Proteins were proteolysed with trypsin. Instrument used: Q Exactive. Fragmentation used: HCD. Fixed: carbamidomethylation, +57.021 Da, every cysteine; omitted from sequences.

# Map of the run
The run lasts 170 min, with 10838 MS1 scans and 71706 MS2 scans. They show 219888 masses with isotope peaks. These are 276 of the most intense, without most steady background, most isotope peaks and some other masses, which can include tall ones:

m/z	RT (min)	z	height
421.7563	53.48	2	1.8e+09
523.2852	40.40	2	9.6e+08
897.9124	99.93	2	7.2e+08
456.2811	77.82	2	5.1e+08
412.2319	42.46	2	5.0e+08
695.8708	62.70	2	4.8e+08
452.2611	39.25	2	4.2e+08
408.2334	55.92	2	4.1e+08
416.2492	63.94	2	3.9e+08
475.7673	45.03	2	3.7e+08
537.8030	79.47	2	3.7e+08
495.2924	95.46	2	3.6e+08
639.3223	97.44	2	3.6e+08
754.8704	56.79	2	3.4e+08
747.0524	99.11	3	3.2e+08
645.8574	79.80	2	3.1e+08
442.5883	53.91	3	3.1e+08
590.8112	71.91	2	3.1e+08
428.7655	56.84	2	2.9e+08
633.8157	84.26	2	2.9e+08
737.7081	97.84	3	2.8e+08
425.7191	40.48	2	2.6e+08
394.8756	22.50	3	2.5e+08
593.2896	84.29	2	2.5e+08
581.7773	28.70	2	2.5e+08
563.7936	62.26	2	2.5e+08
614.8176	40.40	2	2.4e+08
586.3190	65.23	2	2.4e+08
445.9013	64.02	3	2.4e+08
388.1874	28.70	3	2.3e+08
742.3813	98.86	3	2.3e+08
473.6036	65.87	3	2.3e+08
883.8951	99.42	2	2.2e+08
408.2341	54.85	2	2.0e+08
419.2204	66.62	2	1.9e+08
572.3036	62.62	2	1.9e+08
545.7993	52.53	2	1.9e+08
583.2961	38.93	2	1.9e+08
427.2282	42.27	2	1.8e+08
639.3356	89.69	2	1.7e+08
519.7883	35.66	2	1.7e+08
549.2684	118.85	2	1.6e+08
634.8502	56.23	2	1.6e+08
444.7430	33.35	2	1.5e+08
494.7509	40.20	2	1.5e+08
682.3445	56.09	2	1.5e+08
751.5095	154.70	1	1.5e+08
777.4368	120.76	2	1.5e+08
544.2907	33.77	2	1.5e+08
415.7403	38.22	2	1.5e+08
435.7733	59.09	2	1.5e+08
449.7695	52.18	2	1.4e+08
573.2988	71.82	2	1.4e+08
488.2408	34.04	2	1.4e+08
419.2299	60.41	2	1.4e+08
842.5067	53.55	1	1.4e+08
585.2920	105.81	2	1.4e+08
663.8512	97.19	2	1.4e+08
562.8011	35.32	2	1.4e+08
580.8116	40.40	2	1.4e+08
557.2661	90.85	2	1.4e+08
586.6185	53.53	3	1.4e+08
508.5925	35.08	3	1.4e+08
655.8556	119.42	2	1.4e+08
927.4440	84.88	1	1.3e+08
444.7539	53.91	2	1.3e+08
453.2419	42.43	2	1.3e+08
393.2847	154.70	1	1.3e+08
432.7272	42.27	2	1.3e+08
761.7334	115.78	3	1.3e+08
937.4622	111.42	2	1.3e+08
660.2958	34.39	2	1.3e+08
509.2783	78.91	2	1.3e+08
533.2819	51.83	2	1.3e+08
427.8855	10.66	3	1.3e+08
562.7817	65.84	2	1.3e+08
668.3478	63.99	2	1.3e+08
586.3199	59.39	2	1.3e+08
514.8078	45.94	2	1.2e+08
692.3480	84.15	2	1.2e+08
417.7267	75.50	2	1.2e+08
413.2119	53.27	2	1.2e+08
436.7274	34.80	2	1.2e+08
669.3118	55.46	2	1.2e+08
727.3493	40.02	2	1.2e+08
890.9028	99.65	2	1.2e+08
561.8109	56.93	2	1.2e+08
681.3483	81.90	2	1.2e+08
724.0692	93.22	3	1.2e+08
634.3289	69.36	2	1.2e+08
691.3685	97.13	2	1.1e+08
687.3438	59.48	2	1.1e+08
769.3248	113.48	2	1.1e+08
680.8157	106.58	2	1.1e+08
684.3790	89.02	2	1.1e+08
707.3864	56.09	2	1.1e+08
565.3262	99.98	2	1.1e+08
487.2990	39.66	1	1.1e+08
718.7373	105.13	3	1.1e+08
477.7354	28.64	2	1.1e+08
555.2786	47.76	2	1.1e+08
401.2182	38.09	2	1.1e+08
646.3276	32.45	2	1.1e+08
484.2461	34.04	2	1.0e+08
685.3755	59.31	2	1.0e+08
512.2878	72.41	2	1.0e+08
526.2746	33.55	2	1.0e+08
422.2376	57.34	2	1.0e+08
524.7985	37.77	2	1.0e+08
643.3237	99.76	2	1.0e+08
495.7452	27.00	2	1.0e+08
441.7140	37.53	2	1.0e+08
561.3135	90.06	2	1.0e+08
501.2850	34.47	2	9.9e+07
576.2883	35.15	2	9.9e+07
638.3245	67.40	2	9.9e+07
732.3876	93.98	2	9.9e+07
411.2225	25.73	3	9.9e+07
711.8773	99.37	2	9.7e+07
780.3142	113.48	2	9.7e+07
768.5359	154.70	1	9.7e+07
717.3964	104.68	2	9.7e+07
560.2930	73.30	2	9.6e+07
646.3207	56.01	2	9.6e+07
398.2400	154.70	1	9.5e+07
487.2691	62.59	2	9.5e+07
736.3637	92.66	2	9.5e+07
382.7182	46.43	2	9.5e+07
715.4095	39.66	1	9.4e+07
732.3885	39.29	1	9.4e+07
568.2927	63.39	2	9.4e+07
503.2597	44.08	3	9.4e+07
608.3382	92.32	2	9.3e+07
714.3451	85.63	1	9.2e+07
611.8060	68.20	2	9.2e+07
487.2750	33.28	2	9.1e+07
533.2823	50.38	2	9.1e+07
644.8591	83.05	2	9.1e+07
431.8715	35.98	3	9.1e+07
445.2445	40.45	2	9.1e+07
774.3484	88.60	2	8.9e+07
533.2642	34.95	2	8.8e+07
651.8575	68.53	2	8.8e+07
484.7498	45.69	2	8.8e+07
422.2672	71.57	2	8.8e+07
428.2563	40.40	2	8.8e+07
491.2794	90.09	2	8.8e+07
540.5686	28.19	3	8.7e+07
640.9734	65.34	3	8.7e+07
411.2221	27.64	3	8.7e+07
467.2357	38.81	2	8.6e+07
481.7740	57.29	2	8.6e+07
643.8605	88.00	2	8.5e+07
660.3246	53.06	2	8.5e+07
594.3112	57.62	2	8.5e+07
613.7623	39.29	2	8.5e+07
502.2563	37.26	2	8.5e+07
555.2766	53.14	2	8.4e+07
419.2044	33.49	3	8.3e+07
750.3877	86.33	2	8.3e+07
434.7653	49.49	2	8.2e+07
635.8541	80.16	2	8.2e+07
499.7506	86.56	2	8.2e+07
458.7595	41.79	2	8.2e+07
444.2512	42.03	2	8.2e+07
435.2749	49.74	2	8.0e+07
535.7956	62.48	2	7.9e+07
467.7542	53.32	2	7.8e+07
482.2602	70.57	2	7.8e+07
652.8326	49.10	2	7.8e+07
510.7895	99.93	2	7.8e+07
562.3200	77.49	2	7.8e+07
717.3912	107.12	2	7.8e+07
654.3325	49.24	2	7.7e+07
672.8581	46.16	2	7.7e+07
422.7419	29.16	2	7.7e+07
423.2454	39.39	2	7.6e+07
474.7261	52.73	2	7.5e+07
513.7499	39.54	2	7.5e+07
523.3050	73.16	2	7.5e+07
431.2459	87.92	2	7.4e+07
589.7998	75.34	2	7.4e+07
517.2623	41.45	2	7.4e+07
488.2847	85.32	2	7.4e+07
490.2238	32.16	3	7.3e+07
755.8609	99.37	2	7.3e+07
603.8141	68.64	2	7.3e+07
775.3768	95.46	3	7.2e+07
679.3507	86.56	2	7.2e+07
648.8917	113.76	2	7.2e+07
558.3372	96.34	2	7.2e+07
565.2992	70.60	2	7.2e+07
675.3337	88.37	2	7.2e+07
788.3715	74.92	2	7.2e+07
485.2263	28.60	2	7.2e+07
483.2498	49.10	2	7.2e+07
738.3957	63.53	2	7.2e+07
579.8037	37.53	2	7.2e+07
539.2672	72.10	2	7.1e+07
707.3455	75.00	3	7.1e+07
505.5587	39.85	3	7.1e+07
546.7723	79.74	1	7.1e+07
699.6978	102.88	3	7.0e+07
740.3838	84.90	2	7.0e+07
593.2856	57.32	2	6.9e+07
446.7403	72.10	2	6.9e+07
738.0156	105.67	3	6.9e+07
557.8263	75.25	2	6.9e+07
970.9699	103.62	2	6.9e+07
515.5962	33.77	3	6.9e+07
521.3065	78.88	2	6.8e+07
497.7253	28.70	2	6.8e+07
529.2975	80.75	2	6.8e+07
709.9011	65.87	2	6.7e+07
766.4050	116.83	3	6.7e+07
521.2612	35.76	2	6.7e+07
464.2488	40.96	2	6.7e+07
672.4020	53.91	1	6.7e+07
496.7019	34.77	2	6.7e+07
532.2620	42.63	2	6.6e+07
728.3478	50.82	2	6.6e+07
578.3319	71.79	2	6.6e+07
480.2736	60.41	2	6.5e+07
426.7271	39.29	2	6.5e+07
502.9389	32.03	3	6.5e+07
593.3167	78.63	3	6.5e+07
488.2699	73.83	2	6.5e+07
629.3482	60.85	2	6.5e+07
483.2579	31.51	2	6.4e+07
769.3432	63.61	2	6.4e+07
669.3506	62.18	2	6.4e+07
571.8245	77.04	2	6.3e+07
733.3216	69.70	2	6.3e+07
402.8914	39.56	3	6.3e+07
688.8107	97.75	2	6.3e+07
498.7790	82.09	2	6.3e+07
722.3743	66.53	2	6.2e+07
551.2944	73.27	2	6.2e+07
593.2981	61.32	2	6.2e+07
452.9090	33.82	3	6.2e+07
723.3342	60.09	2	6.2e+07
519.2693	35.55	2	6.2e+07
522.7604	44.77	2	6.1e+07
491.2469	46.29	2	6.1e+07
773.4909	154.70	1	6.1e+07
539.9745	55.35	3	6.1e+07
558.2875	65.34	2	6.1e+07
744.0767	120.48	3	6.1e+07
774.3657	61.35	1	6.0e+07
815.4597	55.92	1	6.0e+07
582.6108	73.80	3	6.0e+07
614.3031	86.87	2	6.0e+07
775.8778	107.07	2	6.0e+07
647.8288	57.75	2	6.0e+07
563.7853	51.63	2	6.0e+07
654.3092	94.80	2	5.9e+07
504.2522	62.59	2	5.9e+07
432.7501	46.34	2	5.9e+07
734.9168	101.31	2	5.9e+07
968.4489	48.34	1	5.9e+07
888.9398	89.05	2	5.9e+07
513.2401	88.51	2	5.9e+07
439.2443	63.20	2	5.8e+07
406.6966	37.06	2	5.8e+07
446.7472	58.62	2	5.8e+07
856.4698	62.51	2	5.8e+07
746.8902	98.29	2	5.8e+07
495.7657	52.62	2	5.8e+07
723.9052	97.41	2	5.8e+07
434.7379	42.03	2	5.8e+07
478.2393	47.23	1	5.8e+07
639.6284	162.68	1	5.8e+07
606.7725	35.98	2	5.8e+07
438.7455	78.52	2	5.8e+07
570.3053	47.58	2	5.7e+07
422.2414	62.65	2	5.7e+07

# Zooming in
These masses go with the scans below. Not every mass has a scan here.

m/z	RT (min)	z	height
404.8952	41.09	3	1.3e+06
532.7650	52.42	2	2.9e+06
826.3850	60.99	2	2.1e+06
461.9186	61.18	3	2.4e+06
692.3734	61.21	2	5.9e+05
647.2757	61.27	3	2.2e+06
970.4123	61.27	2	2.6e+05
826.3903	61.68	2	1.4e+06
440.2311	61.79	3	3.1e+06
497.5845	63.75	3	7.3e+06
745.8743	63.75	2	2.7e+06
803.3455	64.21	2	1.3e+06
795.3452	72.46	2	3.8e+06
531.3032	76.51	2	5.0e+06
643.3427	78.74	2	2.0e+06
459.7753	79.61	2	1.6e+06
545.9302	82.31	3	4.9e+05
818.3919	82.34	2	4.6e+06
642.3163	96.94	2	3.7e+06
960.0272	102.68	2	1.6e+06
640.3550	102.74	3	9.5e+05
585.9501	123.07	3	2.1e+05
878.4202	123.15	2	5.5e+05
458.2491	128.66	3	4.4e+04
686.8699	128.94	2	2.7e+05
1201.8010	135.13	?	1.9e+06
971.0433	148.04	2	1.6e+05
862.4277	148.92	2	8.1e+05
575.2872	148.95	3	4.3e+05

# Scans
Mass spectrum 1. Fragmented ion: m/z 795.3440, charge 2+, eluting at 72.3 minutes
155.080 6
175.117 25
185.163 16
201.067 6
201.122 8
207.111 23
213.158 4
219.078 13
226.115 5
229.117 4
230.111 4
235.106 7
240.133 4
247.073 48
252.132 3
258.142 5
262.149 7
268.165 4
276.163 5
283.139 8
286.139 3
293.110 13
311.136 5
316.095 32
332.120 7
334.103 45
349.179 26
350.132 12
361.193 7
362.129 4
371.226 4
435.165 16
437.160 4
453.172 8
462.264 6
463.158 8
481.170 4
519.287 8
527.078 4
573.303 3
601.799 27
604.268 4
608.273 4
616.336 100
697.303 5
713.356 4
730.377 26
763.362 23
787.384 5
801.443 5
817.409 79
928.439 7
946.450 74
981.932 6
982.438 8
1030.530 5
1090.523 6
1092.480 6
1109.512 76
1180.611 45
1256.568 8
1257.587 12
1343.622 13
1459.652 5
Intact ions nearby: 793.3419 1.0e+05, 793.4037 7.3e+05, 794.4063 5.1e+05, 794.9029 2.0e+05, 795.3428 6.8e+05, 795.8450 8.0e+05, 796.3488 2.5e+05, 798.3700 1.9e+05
Interpreted peaks: [(175.12, "y1 +R"), (262.15, "y2 +S"), (349.18, "y3 +S"), (462.26, "y4 +L"), (519.29, "y5 +G"), (616.34, "y6 +P"), (730.38, "y7 +N"), (817.41, "y8 +S"), (946.45, "y9 +E"), (1109.51, "y10 +Y"), (1256.57, "y11 +F"), (1343.62, "y12 +S"), (247.07, "b2 +MD"), (334.10, "b3 +S"), (481.17, "b4 +F"), (713.36, "y7-NH3"), (928.44, "y9-H2O"), (1092.48, "y10-NH3"), (316.10, "b3-H2O"), (463.16, "b4-H2O"), (219.08, "a2"), (155.08, "PG internal"), (201.12, "LS internal"), (207.11, "SF-CO internal"), (235.11, "SF internal"), (240.13, "GLS-H2O internal"), (258.14, "GLS internal"), (268.17, "PGL internal"), (283.14, "FY-CO internal"), (293.11, "YE internal"), (311.14, "FY internal"), (332.12, "DSF-H2O internal"), (350.13, "DSF internal")]
Assignment: MDSFYESNPGLSSR
ID confidence: 0.90

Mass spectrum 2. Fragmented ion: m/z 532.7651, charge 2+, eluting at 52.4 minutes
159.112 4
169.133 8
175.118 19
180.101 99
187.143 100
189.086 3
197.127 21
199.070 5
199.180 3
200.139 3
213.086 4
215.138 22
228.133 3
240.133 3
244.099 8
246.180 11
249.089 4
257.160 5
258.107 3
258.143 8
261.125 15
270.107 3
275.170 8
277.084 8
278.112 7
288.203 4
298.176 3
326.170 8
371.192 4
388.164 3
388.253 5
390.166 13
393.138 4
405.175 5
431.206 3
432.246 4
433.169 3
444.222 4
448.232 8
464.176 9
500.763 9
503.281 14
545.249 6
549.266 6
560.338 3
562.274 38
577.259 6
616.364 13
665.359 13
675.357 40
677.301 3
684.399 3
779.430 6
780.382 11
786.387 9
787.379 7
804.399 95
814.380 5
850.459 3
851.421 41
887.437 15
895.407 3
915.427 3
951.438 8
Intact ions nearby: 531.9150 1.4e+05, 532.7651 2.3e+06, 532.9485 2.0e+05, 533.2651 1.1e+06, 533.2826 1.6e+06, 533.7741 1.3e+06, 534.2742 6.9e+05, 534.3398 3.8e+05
Interpreted peaks: [(175.12, "y1 +R"), (288.20, "y2 +I"), (448.23, "y3 +C"), (562.27, "y4 +N"), (675.36, "y5 +I"), (804.40, "y6 +E"), (951.44, "y7 +M[+15.9949]"), (261.13, "b2 +LM[+15.9949]"), (390.17, "b3 +E"), (431.21, "y3-NH3"), (545.25, "y4-NH3"), (786.39, "y6-H2O"), (787.38, "y6-NH3"), (887.44, "y7-CH4SO"), (197.13, "b2-CH4SO"), (326.17, "b3-CH4SO"), (500.76, "precursor-CH4SO 2+"), (388.16, "INC internal")]
Assignment: LM[+15.9949]EINCIR
ID confidence: 0.99

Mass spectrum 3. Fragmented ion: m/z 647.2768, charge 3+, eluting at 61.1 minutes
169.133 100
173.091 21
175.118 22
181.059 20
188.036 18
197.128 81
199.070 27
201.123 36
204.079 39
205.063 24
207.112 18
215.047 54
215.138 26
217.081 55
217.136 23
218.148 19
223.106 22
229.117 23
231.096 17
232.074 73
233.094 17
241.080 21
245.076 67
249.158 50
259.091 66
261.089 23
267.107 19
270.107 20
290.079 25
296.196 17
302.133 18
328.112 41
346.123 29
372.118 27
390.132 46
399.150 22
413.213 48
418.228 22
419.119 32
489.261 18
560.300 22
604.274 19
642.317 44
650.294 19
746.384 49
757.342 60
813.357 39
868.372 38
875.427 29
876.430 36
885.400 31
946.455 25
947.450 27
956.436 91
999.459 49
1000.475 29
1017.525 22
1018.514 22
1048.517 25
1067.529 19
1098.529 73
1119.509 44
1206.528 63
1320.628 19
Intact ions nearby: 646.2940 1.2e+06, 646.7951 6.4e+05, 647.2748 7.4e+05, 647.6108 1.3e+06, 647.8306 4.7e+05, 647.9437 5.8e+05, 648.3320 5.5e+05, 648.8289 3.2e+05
Interpreted peaks: [(413.21, "y3 +HEK"), (207.11, "y3 2+"), (642.32, "y5 +TQ"), (757.34, "y6 +D"), (885.40, "y7 +Q"), (956.44, "y8 +A"), (1119.51, "y9 +Y"), (232.07, "b2 +AC"), (868.37, "y7-NH3"), (204.08, "a2"), (419.12, "CEE internal")]
Assignment: ACEEM[+15.9949]LAYAQDTQHEK
ID confidence: 0.90

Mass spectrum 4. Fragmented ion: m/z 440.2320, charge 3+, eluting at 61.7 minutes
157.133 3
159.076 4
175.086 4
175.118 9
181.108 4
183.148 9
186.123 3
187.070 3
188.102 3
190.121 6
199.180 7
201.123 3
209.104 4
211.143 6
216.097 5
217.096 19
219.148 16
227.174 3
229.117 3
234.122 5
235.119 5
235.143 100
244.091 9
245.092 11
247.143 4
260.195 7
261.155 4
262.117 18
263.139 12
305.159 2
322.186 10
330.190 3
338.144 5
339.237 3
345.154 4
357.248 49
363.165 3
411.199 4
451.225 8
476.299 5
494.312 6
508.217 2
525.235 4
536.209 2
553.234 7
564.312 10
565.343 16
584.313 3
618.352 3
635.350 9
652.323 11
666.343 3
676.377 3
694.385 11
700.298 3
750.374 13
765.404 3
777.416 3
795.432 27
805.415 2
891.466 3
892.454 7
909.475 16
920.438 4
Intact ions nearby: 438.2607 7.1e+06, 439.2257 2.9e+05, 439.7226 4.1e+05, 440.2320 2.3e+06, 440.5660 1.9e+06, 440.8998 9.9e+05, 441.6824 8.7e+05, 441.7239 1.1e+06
Interpreted peaks: [(260.20, "y2 +LK"), (357.25, "y3 +P"), (494.31, "y4 +H"), (565.34, "y5 +A"), (694.39, "y6 +E"), (795.43, "y7 +T"), (909.48, "y8 +N"), (263.14, "b2 +YV"), (339.24, "y3-H2O"), (476.30, "y4-H2O"), (676.38, "y6-H2O"), (777.42, "y7-H2O"), (891.47, "y8-H2O"), (892.45, "y8-NH3"), (235.14, "a2"), (181.11, "AH-CO internal"), (183.15, "PL-CO internal"), (188.10, "NT-CO internal"), (209.10, "AH internal"), (211.14, "PL internal"), (216.10, "NT internal"), (219.15, "VF-CO internal"), (234.12, "FN-CO internal"), (235.12, "HP internal"), (247.14, "VF internal"), (262.12, "FN internal"), (338.14, "EAH internal"), (345.15, "FNT-H2O internal"), (363.17, "FNT internal")]
Assignment: YVFNTEAHPLK
ID confidence: 0.99

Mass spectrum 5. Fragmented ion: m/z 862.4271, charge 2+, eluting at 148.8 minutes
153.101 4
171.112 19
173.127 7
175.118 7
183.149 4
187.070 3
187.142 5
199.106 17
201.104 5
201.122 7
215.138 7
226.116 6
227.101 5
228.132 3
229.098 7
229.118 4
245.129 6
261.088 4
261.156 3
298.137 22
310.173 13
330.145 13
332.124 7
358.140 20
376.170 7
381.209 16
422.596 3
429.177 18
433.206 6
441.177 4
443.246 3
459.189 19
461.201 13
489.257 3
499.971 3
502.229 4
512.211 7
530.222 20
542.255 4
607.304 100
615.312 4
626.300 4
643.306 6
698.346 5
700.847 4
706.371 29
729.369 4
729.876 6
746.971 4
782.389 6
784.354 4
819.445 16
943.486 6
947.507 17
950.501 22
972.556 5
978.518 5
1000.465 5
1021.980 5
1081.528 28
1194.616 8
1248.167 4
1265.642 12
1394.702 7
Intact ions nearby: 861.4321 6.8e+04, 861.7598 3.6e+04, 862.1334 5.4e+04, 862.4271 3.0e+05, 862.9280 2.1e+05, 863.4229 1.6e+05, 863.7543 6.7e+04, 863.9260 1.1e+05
Interpreted peaks: [(310.17, "y2 +YK"), (381.21, "y3 +A"), (607.30, "y5 +PE"), (706.37, "y6 +V"), (950.50, "y8 +IM"), (1081.53, "y9 +M"), (1194.62, "y10 +L"), (1265.64, "y11 +A"), (1394.70, "y12 +E"), (199.11, "b2 +TP"), (330.15, "b3 +M"), (459.19, "b4 +E"), (530.22, "b5 +A"), (643.31, "b6 +L"), (441.18, "b4-H2O"), (512.21, "b5-H2O"), (1000.47, "b9-H2O"), (171.11, "a2"), (502.23, "a5"), (615.31, "a6"), (201.10, "PM-CO internal"), (227.10, "PE internal"), (229.10, "PM internal"), (245.13, "LM internal"), (261.09, "ME internal"), (298.14, "PEA internal"), (332.12, "MEA internal"), (358.14, "PME internal"), (376.17, "MIM internal"), (429.18, "PMEA internal"), (461.20, "PEAY internal")]
Assignment: TPMEALMIMVPEAYK
ID confidence: 0.98

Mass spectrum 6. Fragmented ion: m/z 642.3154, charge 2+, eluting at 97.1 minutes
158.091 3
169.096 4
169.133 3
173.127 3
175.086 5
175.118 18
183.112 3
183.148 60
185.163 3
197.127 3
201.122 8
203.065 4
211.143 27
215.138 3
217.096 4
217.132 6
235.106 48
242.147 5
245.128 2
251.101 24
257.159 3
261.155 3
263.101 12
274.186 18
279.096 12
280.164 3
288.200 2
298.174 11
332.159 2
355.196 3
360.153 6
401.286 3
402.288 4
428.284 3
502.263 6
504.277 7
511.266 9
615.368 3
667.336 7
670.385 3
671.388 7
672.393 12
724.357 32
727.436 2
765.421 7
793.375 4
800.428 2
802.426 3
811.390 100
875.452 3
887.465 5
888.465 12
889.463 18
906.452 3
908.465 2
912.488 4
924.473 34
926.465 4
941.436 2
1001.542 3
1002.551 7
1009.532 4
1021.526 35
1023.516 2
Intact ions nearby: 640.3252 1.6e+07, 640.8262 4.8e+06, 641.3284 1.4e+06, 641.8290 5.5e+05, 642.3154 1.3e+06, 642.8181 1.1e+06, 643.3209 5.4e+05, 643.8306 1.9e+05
Interpreted peaks: [(175.12, "y1 +R"), (274.19, "y2 +V"), (504.28, "y4 +TE"), (667.34, "y5 +Y"), (724.36, "y6 +G"), (811.39, "y7 +S"), (924.47, "y8 +L"), (1021.53, "y9 +P"), (511.27, "y9 2+"), (263.10, "b2 +DF"), (360.15, "b3 +P"), (158.09, "y1-NH3"), (257.16, "y2-NH3"), (793.38, "y7-H2O"), (502.26, "y9-H2O 2+"), (235.11, "a2"), (332.16, "a3"), (173.13, "LS-CO internal"), (183.11, "LS-H2O internal"), (183.15, "PL-CO internal"), (201.12, "LS internal"), (211.14, "PL internal"), (217.13, "FP-CO internal"), (245.13, "FP internal"), (280.16, "PLS-H2O internal"), (298.17, "PLS internal"), (355.20, "PLSG internal")]
Assignment: DFPLSGYTEVR
ID confidence: 0.99

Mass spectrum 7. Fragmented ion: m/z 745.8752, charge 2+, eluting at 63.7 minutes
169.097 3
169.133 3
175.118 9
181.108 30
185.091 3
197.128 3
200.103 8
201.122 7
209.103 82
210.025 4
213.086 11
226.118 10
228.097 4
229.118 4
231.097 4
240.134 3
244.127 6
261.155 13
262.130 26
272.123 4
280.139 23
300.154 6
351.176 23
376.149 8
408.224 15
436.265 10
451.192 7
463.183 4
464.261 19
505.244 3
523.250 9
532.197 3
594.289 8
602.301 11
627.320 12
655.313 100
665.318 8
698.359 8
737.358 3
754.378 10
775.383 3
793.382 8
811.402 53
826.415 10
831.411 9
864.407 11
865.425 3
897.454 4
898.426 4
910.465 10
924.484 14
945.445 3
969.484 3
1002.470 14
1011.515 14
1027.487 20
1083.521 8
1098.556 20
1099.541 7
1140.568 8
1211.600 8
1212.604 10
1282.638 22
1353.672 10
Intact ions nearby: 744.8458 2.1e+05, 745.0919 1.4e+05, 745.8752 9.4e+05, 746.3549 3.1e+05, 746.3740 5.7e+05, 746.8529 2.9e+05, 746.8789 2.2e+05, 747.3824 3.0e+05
Interpreted peaks: [(261.16, "y2 +NK"), (408.22, "y3 +F"), (523.25, "y4 +D"), (594.29, "y5 +A"), (665.32, "y6 +A"), (793.38, "y7 +Q"), (864.41, "y8 +A"), (1027.49, "y9 +Y"), (1140.57, "y10 +L"), (1211.60, "y11 +A"), (1282.64, "y12 +A"), (1353.67, "y13 +A"), (209.10, "b2 +HA"), (280.14, "b3 +A"), (351.18, "b4 +A"), (464.26, "b5 +L"), (627.32, "b6 +Y"), (698.36, "b7 +A"), (826.42, "b8 +Q"), (897.45, "b9 +A"), (1083.52, "b11 +AD"), (244.13, "y2-NH3"), (505.24, "y4-H2O"), (775.38, "y7-H2O"), (262.13, "b3-H2O"), (181.11, "a2"), (436.27, "a5"), (737.36, "precursor-NH3 2+"), (200.10, "AQ internal"), (1212.60, "y11 13C")]
Assignment: HAAALYAQAADFNK
ID confidence: 0.99

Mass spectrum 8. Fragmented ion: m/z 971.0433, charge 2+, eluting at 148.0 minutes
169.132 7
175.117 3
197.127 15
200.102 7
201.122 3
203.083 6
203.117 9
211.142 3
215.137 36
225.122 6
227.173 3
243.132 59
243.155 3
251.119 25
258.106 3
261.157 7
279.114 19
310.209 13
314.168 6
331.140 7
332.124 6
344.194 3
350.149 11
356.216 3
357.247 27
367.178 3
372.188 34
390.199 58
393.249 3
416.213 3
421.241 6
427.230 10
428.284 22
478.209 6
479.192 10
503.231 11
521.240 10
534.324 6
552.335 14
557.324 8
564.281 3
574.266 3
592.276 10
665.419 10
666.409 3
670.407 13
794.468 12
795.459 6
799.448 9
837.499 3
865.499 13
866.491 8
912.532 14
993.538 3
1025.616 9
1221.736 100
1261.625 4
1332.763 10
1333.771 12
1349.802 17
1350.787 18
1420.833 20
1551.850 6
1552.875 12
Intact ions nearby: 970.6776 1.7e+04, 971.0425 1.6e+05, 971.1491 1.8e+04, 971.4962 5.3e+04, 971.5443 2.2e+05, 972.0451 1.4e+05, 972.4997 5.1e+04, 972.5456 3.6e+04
Interpreted peaks: [(357.25, "y3 +PLK"), (428.28, "y4 +A"), (557.32, "y5 +E"), (670.41, "y6 +L"), (799.45, "y7 +E"), (912.53, "y8 +L"), (1025.62, "y9 +L"), (1221.74, "y11 +PV"), (1349.80, "y12 +Q"), (1420.83, "y13 +A"), (243.13, "b2 +EI"), (390.20, "b3 +F"), (521.24, "b4 +M"), (592.28, "b5 +A"), (1332.76, "y12-NH3"), (225.12, "b2-H2O"), (372.19, "b3-H2O"), (503.23, "b4-H2O"), (574.27, "b5-H2O"), (215.14, "a2"), (564.28, "a5"), (169.13, "PV-CO internal"), (197.13, "PV internal"), (200.10, "AQ internal"), (203.08, "MA internal"), (211.14, "PL internal"), (227.17, "LL internal"), (251.12, "FM-CO internal"), (261.16, "IF internal"), (279.11, "FM internal"), (310.21, "PVL internal"), (314.17, "LEA internal"), (331.14, "MAQ internal"), (350.15, "FMA internal"), (356.22, "LLE internal"), (478.21, "FMAQ internal"), (552.34, "PVLLE internal"), (665.42, "PVLLEL internal"), (1333.77, "y12-NH3 13C")]
Assignment: EIFMAQPVLLELEAPLK
ID confidence: 0.99

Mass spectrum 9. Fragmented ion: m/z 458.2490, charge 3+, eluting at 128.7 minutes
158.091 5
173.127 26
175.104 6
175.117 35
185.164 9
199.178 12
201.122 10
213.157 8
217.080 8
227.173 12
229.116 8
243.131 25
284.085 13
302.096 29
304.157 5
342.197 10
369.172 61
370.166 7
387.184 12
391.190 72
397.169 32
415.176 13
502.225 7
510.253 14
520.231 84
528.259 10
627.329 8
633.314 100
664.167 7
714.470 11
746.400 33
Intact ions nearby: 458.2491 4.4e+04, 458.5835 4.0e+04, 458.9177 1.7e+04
Interpreted peaks: [(175.12, "y1 +R"), (304.16, "y2 +E"), (391.19, "y3 +S"), (520.23, "y4 +E"), (633.31, "y5 +L"), (746.40, "y6 +L"), (302.10, "b3 +EGD"), (415.18, "b4 +I"), (528.26, "b5 +L"), (627.33, "b6 +V"), (158.09, "y1-NH3"), (502.23, "y4-H2O"), (284.09, "b3-H2O"), (397.17, "b4-H2O"), (510.25, "b5-H2O"), (387.18, "a4"), (185.16, "LV-CO internal"), (199.18, "IL-CO internal"), (201.12, "DI-CO internal"), (213.16, "LV internal"), (217.08, "ES internal"), (227.17, "IL internal"), (229.12, "DI internal"), (243.13, "LE internal"), (342.20, "DIL internal")]
Assignment: EGDILVLLESER
ID confidence: 0.50
Next best: EGDILVLIESER 0.50
Leucine and isoleucine cannot be told apart here.

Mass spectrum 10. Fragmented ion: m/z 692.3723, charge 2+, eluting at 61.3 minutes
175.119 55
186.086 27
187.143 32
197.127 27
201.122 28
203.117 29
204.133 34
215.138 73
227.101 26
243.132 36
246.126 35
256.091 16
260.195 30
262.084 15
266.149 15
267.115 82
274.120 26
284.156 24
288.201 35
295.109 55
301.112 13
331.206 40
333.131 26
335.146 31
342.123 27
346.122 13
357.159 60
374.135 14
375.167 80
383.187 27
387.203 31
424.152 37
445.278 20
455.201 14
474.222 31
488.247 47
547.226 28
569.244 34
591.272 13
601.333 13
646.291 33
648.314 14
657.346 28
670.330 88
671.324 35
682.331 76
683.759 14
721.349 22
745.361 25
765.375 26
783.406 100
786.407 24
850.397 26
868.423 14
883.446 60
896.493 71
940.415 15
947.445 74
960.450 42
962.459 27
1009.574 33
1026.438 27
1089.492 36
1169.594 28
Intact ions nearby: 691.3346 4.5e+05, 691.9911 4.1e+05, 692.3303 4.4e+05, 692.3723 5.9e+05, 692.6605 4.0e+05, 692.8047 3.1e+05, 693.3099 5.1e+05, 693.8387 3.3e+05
Interpreted peaks: [(204.13, "y2 +GK"), (670.33, "y7"), (783.41, "y8 +I"), (896.49, "y9 +L"), (1009.57, "y10 +L"), (1169.59, "y11 +C"), (215.14, "b2 +IT"), (375.17, "b3 +C"), (488.25, "b4 +L"), (601.33, "b5 +L"), (197.13, "b2-H2O"), (357.16, "b3-H2O"), (187.14, "a2"), (387.20, "CLL internal")]
Assignment: ITCLLIGNHSAGK
ID confidence: 0.99

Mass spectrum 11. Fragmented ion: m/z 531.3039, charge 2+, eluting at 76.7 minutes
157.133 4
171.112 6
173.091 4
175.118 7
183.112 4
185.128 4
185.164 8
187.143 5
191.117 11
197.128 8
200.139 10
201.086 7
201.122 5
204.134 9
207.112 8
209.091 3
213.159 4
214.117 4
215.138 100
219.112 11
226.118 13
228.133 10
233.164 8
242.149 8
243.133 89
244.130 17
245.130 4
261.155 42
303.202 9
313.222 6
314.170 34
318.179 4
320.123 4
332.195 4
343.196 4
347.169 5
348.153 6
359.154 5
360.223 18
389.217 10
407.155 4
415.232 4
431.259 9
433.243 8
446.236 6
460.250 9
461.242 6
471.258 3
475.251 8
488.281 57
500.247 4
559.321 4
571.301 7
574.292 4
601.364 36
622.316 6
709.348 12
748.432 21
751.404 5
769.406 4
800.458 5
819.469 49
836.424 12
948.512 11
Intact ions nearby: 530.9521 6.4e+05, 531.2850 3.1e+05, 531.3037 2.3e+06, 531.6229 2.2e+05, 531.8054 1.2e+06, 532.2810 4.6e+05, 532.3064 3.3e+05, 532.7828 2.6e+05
Interpreted peaks: [(261.16, "y2 +NK"), (360.22, "y3 +V"), (431.26, "y4 +A"), (488.28, "y5 +G"), (601.36, "y6 +I"), (748.43, "y7 +F"), (819.47, "y8 +A"), (948.51, "y9 +E"), (243.13, "b2 +LE"), (314.17, "b3 +A"), (461.24, "b4 +F"), (244.13, "y2-NH3"), (343.20, "y3-NH3"), (471.26, "y5-NH3"), (215.14, "a2"), (433.24, "a4"), (171.11, "IG internal"), (173.09, "EA-CO internal"), (191.12, "AF-CO internal"), (201.09, "EA internal"), (214.12, "VN internal"), (219.11, "AF internal"), (228.13, "GAV internal"), (242.15, "IGA internal"), (318.18, "FIG internal"), (332.20, "AFI internal"), (348.15, "EAF internal"), (389.22, "AFIG internal")]
Assignment: LEAFIGAVNK
ID confidence: 0.99

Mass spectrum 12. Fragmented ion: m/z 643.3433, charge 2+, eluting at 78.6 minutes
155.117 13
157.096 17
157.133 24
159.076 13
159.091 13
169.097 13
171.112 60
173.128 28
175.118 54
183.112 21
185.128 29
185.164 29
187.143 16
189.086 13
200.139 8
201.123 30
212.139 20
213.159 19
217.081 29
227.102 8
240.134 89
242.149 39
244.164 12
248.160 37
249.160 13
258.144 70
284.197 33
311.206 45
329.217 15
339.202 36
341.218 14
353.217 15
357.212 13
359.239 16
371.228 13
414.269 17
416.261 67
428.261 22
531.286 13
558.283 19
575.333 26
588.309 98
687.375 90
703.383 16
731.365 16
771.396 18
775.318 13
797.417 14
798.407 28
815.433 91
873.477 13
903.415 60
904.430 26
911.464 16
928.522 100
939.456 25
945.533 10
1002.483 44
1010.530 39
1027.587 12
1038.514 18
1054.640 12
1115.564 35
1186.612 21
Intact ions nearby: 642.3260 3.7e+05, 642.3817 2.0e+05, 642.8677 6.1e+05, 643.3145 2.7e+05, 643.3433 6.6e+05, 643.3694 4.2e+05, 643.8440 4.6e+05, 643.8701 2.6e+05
Interpreted peaks: [(248.16, "y2 +TK"), (903.42, "y9"), (1002.48, "y10 +V"), (1115.56, "y11 +L"), (558.28, "y11 2+"), (1186.61, "y12 +A"), (171.11, "b2 +VA"), (284.20, "b3 +L"), (939.46, "b10"), (1038.51, "b11 +V"), (329.22, "y3-H2O"), (1010.53, "a11")]
Assignment: VALVGDAAGYVTK with a sodium ion in place of a proton (+21.982 Da); the site is not settled
ID confidence: 0.90

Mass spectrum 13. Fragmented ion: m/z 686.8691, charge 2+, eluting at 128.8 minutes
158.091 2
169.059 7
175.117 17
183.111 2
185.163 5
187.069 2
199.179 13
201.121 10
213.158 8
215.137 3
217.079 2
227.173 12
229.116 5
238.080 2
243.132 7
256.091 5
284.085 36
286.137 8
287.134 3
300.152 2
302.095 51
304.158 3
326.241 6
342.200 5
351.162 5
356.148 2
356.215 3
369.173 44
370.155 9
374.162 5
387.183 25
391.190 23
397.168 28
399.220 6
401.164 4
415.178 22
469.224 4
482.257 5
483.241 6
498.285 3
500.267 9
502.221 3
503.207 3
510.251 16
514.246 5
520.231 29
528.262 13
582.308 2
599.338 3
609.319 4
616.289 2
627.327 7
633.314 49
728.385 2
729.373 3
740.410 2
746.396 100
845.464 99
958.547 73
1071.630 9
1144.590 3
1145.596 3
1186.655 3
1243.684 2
Interpreted peaks: [(175.12, "y1 +R"), (304.16, "y2 +E"), (391.19, "y3 +S"), (520.23, "y4 +E"), (633.31, "y5 +L"), (746.40, "y6 +L"), (845.46, "y7 +V"), (958.55, "y8 +L"), (1071.63, "y9 +I"), (1186.66, "y10 +D"), (1243.68, "y11 +G"), (187.07, "b2 +EG"), (302.10, "b3 +D"), (415.18, "b4 +I"), (528.26, "b5 +L"), (627.33, "b6 +V"), (740.41, "b7 +L"), (158.09, "y1-NH3"), (287.13, "y2-NH3"), (374.16, "y3-NH3"), (502.22, "y4-H2O"), (503.21, "y4-NH3"), (616.29, "y5-NH3"), (728.39, "y6-H2O"), (729.37, "y6-NH3"), (169.06, "b2-H2O"), (284.09, "b3-H2O"), (397.17, "b4-H2O"), (510.25, "b5-H2O"), (609.32, "b6-H2O"), (387.18, "a4"), (500.27, "a5"), (599.34, "a6"), (185.16, "LV-CO internal"), (199.18, "IL-CO internal"), (201.12, "DI-CO internal"), (213.16, "LV internal"), (215.14, "LE-CO internal"), (217.08, "ES internal"), (227.17, "IL internal"), (229.12, "DI internal"), (243.13, "LE internal"), (286.14, "GDI internal"), (326.24, "ILV internal"), (342.20, "DIL internal"), (356.22, "LLE internal"), (399.22, "GDIL internal")]
Assignment: EGDILVLLESER
ID confidence: 0.50
Next best: EGDILVLIESER 0.50
Leucine and isoleucine cannot be told apart here.

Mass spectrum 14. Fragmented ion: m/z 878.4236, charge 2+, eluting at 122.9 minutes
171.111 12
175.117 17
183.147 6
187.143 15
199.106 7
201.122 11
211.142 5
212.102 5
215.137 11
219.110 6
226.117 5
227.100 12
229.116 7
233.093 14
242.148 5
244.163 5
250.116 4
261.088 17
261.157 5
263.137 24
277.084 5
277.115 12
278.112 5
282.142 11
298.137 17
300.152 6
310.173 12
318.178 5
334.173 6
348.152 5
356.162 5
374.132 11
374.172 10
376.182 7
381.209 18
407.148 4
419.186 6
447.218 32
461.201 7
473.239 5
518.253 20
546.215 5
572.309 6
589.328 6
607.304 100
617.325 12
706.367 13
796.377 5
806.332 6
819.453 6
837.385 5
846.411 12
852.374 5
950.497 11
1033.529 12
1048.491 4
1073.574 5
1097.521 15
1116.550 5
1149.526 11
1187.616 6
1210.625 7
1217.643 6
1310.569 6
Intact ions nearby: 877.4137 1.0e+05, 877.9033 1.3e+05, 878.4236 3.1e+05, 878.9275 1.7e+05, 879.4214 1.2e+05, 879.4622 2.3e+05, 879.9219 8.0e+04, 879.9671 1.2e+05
Relative to scan 5, the neutral mass is about 31.99 Da heavier. Recurring here: that scan's b2, y2, y3, y5, y6 and y8.
Interpreted peaks: [(310.17, "y2 +YK"), (381.21, "y3 +A"), (607.30, "y5 +PE"), (706.37, "y6 +V"), (950.50, "y8 +IM"), (1097.52, "y9 +M[+15.9949]"), (1210.63, "y10 +L"), (199.11, "b2 +TP"), (546.22, "b5 +M[+15.9949]EA"), (806.33, "b7 +LM[+15.9949]"), (1149.53, "b10 +IMV"), (1033.53, "y9-CH4SO"), (1217.64, "y11-CH4SO"), (282.14, "b3-CH4SO"), (171.11, "a2"), (846.41, "precursor-CH4SO 2+"), (298.14, "PEA internal"), (374.13, "PM[+15.9949]E internal"), (461.20, "M[+15.9949]EAL internal")]
Assignment: TPM[+15.9949]EALM[+15.9949]IMVPEAYK
ID confidence: 0.98

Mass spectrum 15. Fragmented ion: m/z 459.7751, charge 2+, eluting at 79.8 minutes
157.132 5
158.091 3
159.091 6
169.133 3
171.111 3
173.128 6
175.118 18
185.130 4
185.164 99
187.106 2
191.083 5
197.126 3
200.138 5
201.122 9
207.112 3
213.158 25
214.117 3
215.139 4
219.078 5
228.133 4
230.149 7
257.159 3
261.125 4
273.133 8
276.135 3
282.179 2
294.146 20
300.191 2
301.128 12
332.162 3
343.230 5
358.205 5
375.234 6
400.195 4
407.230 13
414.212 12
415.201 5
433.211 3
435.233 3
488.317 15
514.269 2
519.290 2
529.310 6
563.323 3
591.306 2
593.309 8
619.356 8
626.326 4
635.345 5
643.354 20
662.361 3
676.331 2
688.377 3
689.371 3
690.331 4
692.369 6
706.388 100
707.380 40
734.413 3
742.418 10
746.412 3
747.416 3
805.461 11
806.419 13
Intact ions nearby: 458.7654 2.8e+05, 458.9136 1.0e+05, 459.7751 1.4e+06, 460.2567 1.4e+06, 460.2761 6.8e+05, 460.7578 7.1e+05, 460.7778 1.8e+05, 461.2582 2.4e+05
Interpreted peaks: [(175.12, "y1 +R"), (375.23, "y3 +TV"), (488.32, "y4 +L"), (619.36, "y5 +M"), (706.39, "y6 +S"), (805.46, "y7 +V"), (213.16, "b2 +LV"), (300.19, "b3 +S"), (158.09, "y1-NH3"), (257.16, "y2-NH3"), (358.21, "y3-NH3"), (688.38, "y6-H2O"), (282.18, "b3-H2O"), (185.16, "a2"), (173.13, "TV-CO internal"), (187.11, "VS internal"), (191.08, "SM-CO internal"), (197.13, "LT-H2O internal"), (201.12, "TV internal"), (215.14, "LT internal"), (219.08, "SM internal"), (332.16, "SML internal"), (433.21, "SMLT internal")]
Assignment: LVSMLTVR
ID confidence: 0.99

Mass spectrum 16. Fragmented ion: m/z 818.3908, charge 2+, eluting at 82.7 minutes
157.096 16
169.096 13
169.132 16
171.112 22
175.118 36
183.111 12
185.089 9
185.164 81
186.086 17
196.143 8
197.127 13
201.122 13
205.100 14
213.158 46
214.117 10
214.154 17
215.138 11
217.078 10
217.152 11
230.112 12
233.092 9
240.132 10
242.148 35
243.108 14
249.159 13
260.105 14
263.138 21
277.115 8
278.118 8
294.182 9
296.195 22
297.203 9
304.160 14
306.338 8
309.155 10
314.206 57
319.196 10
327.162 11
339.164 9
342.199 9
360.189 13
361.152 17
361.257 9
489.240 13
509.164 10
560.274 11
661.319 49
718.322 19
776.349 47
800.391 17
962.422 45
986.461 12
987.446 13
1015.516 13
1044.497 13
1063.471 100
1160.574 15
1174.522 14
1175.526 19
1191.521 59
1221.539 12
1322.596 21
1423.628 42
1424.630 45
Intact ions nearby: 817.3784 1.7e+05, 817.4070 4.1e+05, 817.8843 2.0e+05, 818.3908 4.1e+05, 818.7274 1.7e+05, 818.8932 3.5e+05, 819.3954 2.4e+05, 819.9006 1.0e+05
Interpreted peaks: [(175.12, "y1 +R"), (304.16, "y2 +E"), (489.24, "y4 +GQ"), (560.27, "y5 +A"), (661.32, "y6 +T"), (776.35, "y7 +D"), (962.42, "y8 +W"), (1063.47, "y9 +T"), (1191.52, "y10 +Q"), (1423.63, "y12 +TM"), (213.16, "b2 +LV"), (314.21, "b3 +T"), (296.20, "b3-H2O"), (185.16, "a2"), (183.11, "VT-H2O internal"), (186.09, "GQ internal"), (201.12, "VT internal"), (205.10, "TM-CO internal"), (217.08, "DT internal"), (230.11, "QT internal"), (233.09, "TM internal"), (260.11, "MQ internal"), (361.15, "TMQ internal"), (1424.63, "y12 13C")]
Assignment: LVTMQTWDTAGQER
ID confidence: 0.99

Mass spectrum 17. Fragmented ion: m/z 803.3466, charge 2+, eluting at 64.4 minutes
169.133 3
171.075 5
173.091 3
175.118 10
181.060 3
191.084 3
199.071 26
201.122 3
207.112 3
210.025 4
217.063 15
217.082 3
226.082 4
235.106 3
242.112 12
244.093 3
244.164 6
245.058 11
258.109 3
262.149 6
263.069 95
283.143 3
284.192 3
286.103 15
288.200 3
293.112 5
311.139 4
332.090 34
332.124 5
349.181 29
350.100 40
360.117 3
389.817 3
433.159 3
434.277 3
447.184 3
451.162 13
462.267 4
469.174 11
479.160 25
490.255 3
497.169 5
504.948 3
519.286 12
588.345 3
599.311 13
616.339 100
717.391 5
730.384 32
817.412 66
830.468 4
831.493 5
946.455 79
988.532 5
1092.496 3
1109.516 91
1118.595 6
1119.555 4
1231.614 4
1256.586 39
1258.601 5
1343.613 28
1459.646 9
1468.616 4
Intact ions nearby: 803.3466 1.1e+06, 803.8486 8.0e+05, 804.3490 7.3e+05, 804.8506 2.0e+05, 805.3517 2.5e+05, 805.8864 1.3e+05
Against scan 1, the neutral mass is about 16.01 Da heavier. Shared peaks include scan 1's y5, y6, y7, y8, y9, y10, y11 and y12. Shifted by that mass: scan 1's b3 to 350.10, b4 to 497.17.
Interpreted peaks: [(175.12, "y1 +R"), (262.15, "y2 +S"), (349.18, "y3 +S"), (462.27, "y4 +L"), (519.29, "y5 +G"), (616.34, "y6 +P"), (730.38, "y7 +N"), (817.41, "y8 +S"), (946.46, "y9 +E"), (1109.52, "y10 +Y"), (1256.59, "y11 +F"), (1343.61, "y12 +S"), (263.07, "b2 +M[+15.9949]D"), (350.10, "b3 +S"), (497.17, "b4 +F"), (599.31, "y6-NH3"), (1092.50, "y10-NH3"), (199.07, "b2-CH4SO"), (245.06, "b2-H2O"), (286.10, "b3-CH4SO"), (332.09, "b3-H2O"), (479.16, "b4-H2O"), (469.17, "a4"), (201.12, "LS internal"), (207.11, "SF-CO internal"), (217.08, "ES internal"), (235.11, "SF internal"), (283.14, "FY-CO internal"), (293.11, "YE internal"), (311.14, "FY internal")]
Assignment: M[+15.9949]DSFYESNPGLSSR
ID confidence: 0.99

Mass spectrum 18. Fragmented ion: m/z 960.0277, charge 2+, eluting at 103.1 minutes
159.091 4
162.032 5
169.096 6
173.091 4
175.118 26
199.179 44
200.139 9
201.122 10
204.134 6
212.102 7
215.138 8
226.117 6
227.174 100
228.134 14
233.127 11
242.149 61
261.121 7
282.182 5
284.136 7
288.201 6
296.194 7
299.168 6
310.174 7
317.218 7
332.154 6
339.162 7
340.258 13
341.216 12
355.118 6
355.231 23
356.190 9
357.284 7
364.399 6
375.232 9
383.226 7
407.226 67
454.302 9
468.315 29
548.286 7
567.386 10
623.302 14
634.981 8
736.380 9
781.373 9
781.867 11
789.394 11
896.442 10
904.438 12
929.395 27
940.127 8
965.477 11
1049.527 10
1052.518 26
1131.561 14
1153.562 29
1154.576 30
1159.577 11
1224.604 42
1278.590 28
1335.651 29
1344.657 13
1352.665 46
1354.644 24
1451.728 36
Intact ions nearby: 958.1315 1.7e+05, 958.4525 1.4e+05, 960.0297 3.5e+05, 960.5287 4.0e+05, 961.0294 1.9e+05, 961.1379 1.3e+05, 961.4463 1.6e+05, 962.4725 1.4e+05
Interpreted peaks: [(310.17, "y2 +YK"), (407.23, "y3 +P"), (623.30, "y5 +TD"), (736.38, "y6 +I"), (965.48, "y8 +TQ"), (1052.52, "y9 +S"), (1153.56, "y10 +T"), (1224.60, "y11 +A"), (1352.67, "y12 +Q"), (1451.73, "y13 +V"), (227.17, "b2 +LL"), (340.26, "b3 +L"), (468.32, "b4 +Q"), (567.39, "b5 +V"), (1335.65, "y12-NH3"), (199.18, "a2"), (173.09, "AT internal"), (200.14, "QV-CO internal"), (215.14, "IT internal"), (228.13, "QV internal"), (233.13, "PY-CO internal"), (242.15, "LQ internal"), (261.12, "PY internal"), (299.17, "VQA internal"), (341.22, "LQV internal"), (355.23, "LLQ internal"), (356.19, "QVQ internal"), (454.30, "LLQV internal")]
Assignment: LLLQVQATSTQITDPYK
ID confidence: 0.99

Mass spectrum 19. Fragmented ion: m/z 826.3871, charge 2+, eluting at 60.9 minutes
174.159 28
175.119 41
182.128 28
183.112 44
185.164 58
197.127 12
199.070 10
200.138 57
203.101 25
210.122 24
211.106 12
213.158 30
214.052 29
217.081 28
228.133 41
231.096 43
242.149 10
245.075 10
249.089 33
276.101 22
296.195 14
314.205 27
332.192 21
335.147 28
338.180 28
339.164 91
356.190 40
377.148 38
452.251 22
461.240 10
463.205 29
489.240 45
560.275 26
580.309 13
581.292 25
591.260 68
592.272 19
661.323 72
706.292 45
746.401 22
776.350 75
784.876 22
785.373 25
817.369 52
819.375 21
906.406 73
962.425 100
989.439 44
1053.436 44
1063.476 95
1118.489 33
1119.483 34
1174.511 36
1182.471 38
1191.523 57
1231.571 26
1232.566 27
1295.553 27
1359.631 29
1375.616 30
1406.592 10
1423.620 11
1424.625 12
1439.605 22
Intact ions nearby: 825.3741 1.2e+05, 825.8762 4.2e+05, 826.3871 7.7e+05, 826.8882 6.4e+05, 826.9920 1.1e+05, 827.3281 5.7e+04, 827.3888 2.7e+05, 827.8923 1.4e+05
Compared with scan 16, this peptide measures about 15.99 Da heavier. Shared peaks include that scan's y1, y4, y5, y6, y7, y8, y9 and y10. Moved by the same mass: scan 16's y12 to 1439.61.
Interpreted peaks: [(175.12, "y1 +R"), (489.24, "y4 +GQE"), (560.28, "y5 +A"), (661.32, "y6 +T"), (776.35, "y7 +D"), (962.43, "y8 +W"), (1063.48, "y9 +T"), (1191.52, "y10 +Q"), (1439.61, "y12 +TM[+15.9949]"), (213.16, "b2 +LV"), (314.21, "b3 +T"), (461.24, "b4 +M[+15.9949]"), (1174.51, "y10-NH3"), (1375.62, "y12-CH4SO"), (296.20, "b3-H2O"), (185.16, "a2"), (817.37, "precursor-H2O 2+"), (377.15, "TM[+15.9949]Q internal")]
Assignment: LVTM[+15.9949]QTWDTAGQER
ID confidence: 0.99

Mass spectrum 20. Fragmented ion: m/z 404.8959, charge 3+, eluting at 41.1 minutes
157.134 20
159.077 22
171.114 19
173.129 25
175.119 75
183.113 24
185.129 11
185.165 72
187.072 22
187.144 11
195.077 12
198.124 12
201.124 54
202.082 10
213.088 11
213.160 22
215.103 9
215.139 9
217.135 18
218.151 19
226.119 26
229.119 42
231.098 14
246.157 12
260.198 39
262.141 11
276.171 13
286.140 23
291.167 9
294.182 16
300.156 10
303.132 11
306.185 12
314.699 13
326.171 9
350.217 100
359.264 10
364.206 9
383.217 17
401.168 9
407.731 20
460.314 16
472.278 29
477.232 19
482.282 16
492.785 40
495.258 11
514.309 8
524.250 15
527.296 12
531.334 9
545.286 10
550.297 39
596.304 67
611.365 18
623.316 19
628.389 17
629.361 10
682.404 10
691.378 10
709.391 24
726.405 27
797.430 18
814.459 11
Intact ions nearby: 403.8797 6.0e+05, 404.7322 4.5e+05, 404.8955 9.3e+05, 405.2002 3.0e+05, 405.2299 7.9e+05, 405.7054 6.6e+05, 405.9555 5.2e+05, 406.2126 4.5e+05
Interpreted peaks: [(175.12, "y1 +R"), (531.33, "y4 +TVR"), (628.39, "y5 +P"), (314.70, "y5 2+"), (350.22, "y6 2+ +A"), (814.46, "y7 +D"), (407.73, "y7 2+"), (492.79, "y9 2+ +AV"), (550.30, "y10 2+ +D"), (229.12, "b2 +ID"), (300.16, "b3 +A"), (514.31, "y4-NH3"), (611.37, "y5-NH3"), (306.19, "y5-NH3 2+"), (682.40, "y6-NH3"), (797.43, "y7-NH3"), (201.12, "a2"), (286.14, "DAV internal"), (401.17, "DAVD internal")]
Assignment: IDAVDAPTVRR
ID confidence: 0.99

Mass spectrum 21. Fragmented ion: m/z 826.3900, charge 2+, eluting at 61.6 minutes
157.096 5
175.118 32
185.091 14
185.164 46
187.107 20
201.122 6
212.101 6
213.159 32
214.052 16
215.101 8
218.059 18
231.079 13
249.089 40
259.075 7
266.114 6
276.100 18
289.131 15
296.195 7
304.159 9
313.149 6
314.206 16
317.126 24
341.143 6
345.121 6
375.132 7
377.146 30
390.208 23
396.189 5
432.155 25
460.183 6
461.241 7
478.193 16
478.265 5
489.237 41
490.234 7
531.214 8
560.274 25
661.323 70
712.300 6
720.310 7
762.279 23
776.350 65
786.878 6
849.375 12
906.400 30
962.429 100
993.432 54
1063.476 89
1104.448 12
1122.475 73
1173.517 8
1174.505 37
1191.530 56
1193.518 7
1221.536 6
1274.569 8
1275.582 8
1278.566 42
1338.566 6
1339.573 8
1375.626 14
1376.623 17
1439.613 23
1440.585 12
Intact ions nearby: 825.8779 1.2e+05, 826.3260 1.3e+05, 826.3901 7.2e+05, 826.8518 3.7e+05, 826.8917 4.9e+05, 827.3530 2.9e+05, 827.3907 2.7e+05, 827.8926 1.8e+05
The same precursor as scan 19. Recurring here: scan 19's y4, y5, y6, y7, y8, y9, y10 and y12.
Interpreted peaks: [(175.12, "y1 +R"), (304.16, "y2 +E"), (489.24, "y4 +GQ"), (560.27, "y5 +A"), (661.32, "y6 +T"), (776.35, "y7 +D"), (962.43, "y8 +W"), (1063.48, "y9 +T"), (1191.53, "y10 +Q"), (1338.57, "y11 +M[+15.9949]"), (1439.61, "y12 +T"), (720.31, "y12 2+"), (213.16, "b2 +LV"), (314.21, "b3 +T"), (461.24, "b4 +M[+15.9949]"), (1173.52, "y10-H2O"), (1174.51, "y10-NH3"), (1274.57, "y11-CH4SO"), (296.20, "b3-H2O"), (185.16, "a2"), (201.12, "VT internal"), (231.08, "TM[+15.9949]-H2O internal"), (249.09, "TM[+15.9949] internal"), (276.10, "M[+15.9949]Q internal"), (377.15, "TM[+15.9949]Q internal"), (478.19, "TM[+15.9949]QT internal"), (531.21, "QTWD internal"), (1275.58, "y11-CH4SO 13C"), (1339.57, "y11 13C")]
Assignment: LVTM[+15.9949]QTWDTAGQER
ID confidence: 0.99

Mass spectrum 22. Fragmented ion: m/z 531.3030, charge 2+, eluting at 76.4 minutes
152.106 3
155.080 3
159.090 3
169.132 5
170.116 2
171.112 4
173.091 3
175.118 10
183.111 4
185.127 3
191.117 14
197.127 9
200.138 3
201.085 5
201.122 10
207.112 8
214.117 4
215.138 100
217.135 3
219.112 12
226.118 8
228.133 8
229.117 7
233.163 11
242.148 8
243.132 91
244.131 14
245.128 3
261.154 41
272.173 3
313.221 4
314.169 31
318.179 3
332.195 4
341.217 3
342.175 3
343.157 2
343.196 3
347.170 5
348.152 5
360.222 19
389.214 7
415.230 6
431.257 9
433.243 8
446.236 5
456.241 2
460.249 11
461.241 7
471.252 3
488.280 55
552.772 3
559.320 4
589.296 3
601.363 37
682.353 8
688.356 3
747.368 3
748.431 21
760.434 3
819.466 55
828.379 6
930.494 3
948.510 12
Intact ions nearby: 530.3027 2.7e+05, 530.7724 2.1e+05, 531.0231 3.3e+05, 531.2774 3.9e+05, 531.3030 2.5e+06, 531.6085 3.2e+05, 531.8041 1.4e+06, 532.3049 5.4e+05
The same precursor as scan 11 and at about the same time. The peaks in common include that scan's y2, y3, y4, y5, y6, y7, y8 and y9.
Interpreted peaks: [(261.15, "y2 +NK"), (360.22, "y3 +V"), (431.26, "y4 +A"), (488.28, "y5 +G"), (601.36, "y6 +I"), (748.43, "y7 +F"), (819.47, "y8 +A"), (948.51, "y9 +E"), (243.13, "b2 +LE"), (314.17, "b3 +A"), (461.24, "b4 +F"), (244.13, "y2-NH3"), (343.20, "y3-NH3"), (471.25, "y5-NH3"), (930.49, "y9-H2O"), (215.14, "a2"), (433.24, "a4"), (171.11, "IG internal"), (173.09, "EA-CO internal"), (191.12, "AF-CO internal"), (201.09, "EA internal"), (214.12, "VN internal"), (219.11, "AF internal"), (228.13, "GAV internal"), (242.15, "IGA internal"), (318.18, "FIG internal"), (332.20, "AFI internal"), (341.22, "IGAV internal"), (342.18, "GAVN internal"), (348.15, "EAF internal"), (389.21, "AFIG internal")]
Assignment: LEAFIGAVNK
ID confidence: 0.99

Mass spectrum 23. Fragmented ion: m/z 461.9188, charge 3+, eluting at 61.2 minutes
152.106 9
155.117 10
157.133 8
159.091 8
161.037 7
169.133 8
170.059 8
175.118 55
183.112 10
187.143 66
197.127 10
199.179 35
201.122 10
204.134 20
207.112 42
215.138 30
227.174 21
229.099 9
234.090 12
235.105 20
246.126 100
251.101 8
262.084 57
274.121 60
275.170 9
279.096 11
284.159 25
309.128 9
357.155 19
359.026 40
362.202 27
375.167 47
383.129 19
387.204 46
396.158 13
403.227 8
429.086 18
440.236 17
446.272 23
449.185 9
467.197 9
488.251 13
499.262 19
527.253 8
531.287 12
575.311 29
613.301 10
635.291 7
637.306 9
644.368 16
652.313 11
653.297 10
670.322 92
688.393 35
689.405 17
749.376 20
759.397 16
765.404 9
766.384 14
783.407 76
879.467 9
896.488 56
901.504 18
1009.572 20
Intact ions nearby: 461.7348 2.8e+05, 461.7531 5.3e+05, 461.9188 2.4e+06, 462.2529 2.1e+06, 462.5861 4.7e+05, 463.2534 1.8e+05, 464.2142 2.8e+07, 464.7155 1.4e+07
The same neutral mass as scan 10, in a different charge state and at about the same time. Shared peaks include scan 10's b2, b3, b4, y2, y7, y8, y9 and y10.
Interpreted peaks: [(204.13, "y2 +GK"), (275.17, "y3 +A"), (362.20, "y4 +S"), (499.26, "y5 +H"), (613.30, "y6 +N"), (670.32, "y7 +G"), (783.41, "y8 +I"), (896.49, "y9 +L"), (1009.57, "y10 +L"), (215.14, "b2 +IT"), (375.17, "b3 +C"), (488.25, "b4 +L"), (652.31, "y7-H2O"), (653.30, "y7-NH3"), (766.38, "y8-NH3"), (879.47, "y9-NH3"), (440.24, "y9-NH3 2+"), (197.13, "b2-H2O"), (357.16, "b3-H2O"), (187.14, "a2"), (309.13, "GNH internal"), (387.20, "CLL internal"), (396.16, "GNHS internal")]
Assignment: ITCLLIGNHSAGK
ID confidence: 0.99

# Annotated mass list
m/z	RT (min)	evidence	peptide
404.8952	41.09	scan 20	IDAVDAPTVRR
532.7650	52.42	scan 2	LM[+15.9949]EINCIR
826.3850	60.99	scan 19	LVTM[+15.9949]QTWDTAGQER
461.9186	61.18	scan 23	ITCLLIGNHSAGK
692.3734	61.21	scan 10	ITCLLIGNHSAGK
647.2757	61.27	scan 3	ACEEM[+15.9949]LAYAQDTQHEK
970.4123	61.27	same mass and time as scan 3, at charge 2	ACEEM[+15.9949]LAYAQDTQHEK
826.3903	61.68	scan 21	LVTM[+15.9949]QTWDTAGQER
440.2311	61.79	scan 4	YVFNTEAHPLK
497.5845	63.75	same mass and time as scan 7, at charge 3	HAAALYAQAADFNK
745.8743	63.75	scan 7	HAAALYAQAADFNK
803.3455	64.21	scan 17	M[+15.9949]DSFYESNPGLSSR
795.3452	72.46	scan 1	MDSFYESNPGLSSR
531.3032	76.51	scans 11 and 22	LEAFIGAVNK
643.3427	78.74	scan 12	VALVGDAAGYVTK + a sodium ion in place of a proton (+21.982 Da) (site open)
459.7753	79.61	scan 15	LVSMLTVR
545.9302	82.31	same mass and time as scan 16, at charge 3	LVTMQTWDTAGQER
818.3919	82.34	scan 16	LVTMQTWDTAGQER
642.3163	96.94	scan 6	DFPLSGYTEVR
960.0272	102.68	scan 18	LLLQVQATSTQITDPYK
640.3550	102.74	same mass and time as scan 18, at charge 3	LLLQVQATSTQITDPYK
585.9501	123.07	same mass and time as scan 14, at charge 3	TPM[+15.9949]EALM[+15.9949]IMVPEAYK
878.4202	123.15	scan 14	TPM[+15.9949]EALM[+15.9949]IMVPEAYK
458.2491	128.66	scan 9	EGDILVLLESER (I or L uncertain)
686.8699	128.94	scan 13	EGDILVLLESER (I or L uncertain)
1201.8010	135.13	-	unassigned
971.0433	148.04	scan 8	EIFMAQPVLLELEAPLK
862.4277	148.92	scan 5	TPMEALMIMVPEAYK
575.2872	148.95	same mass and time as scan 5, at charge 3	TPMEALMIMVPEAYK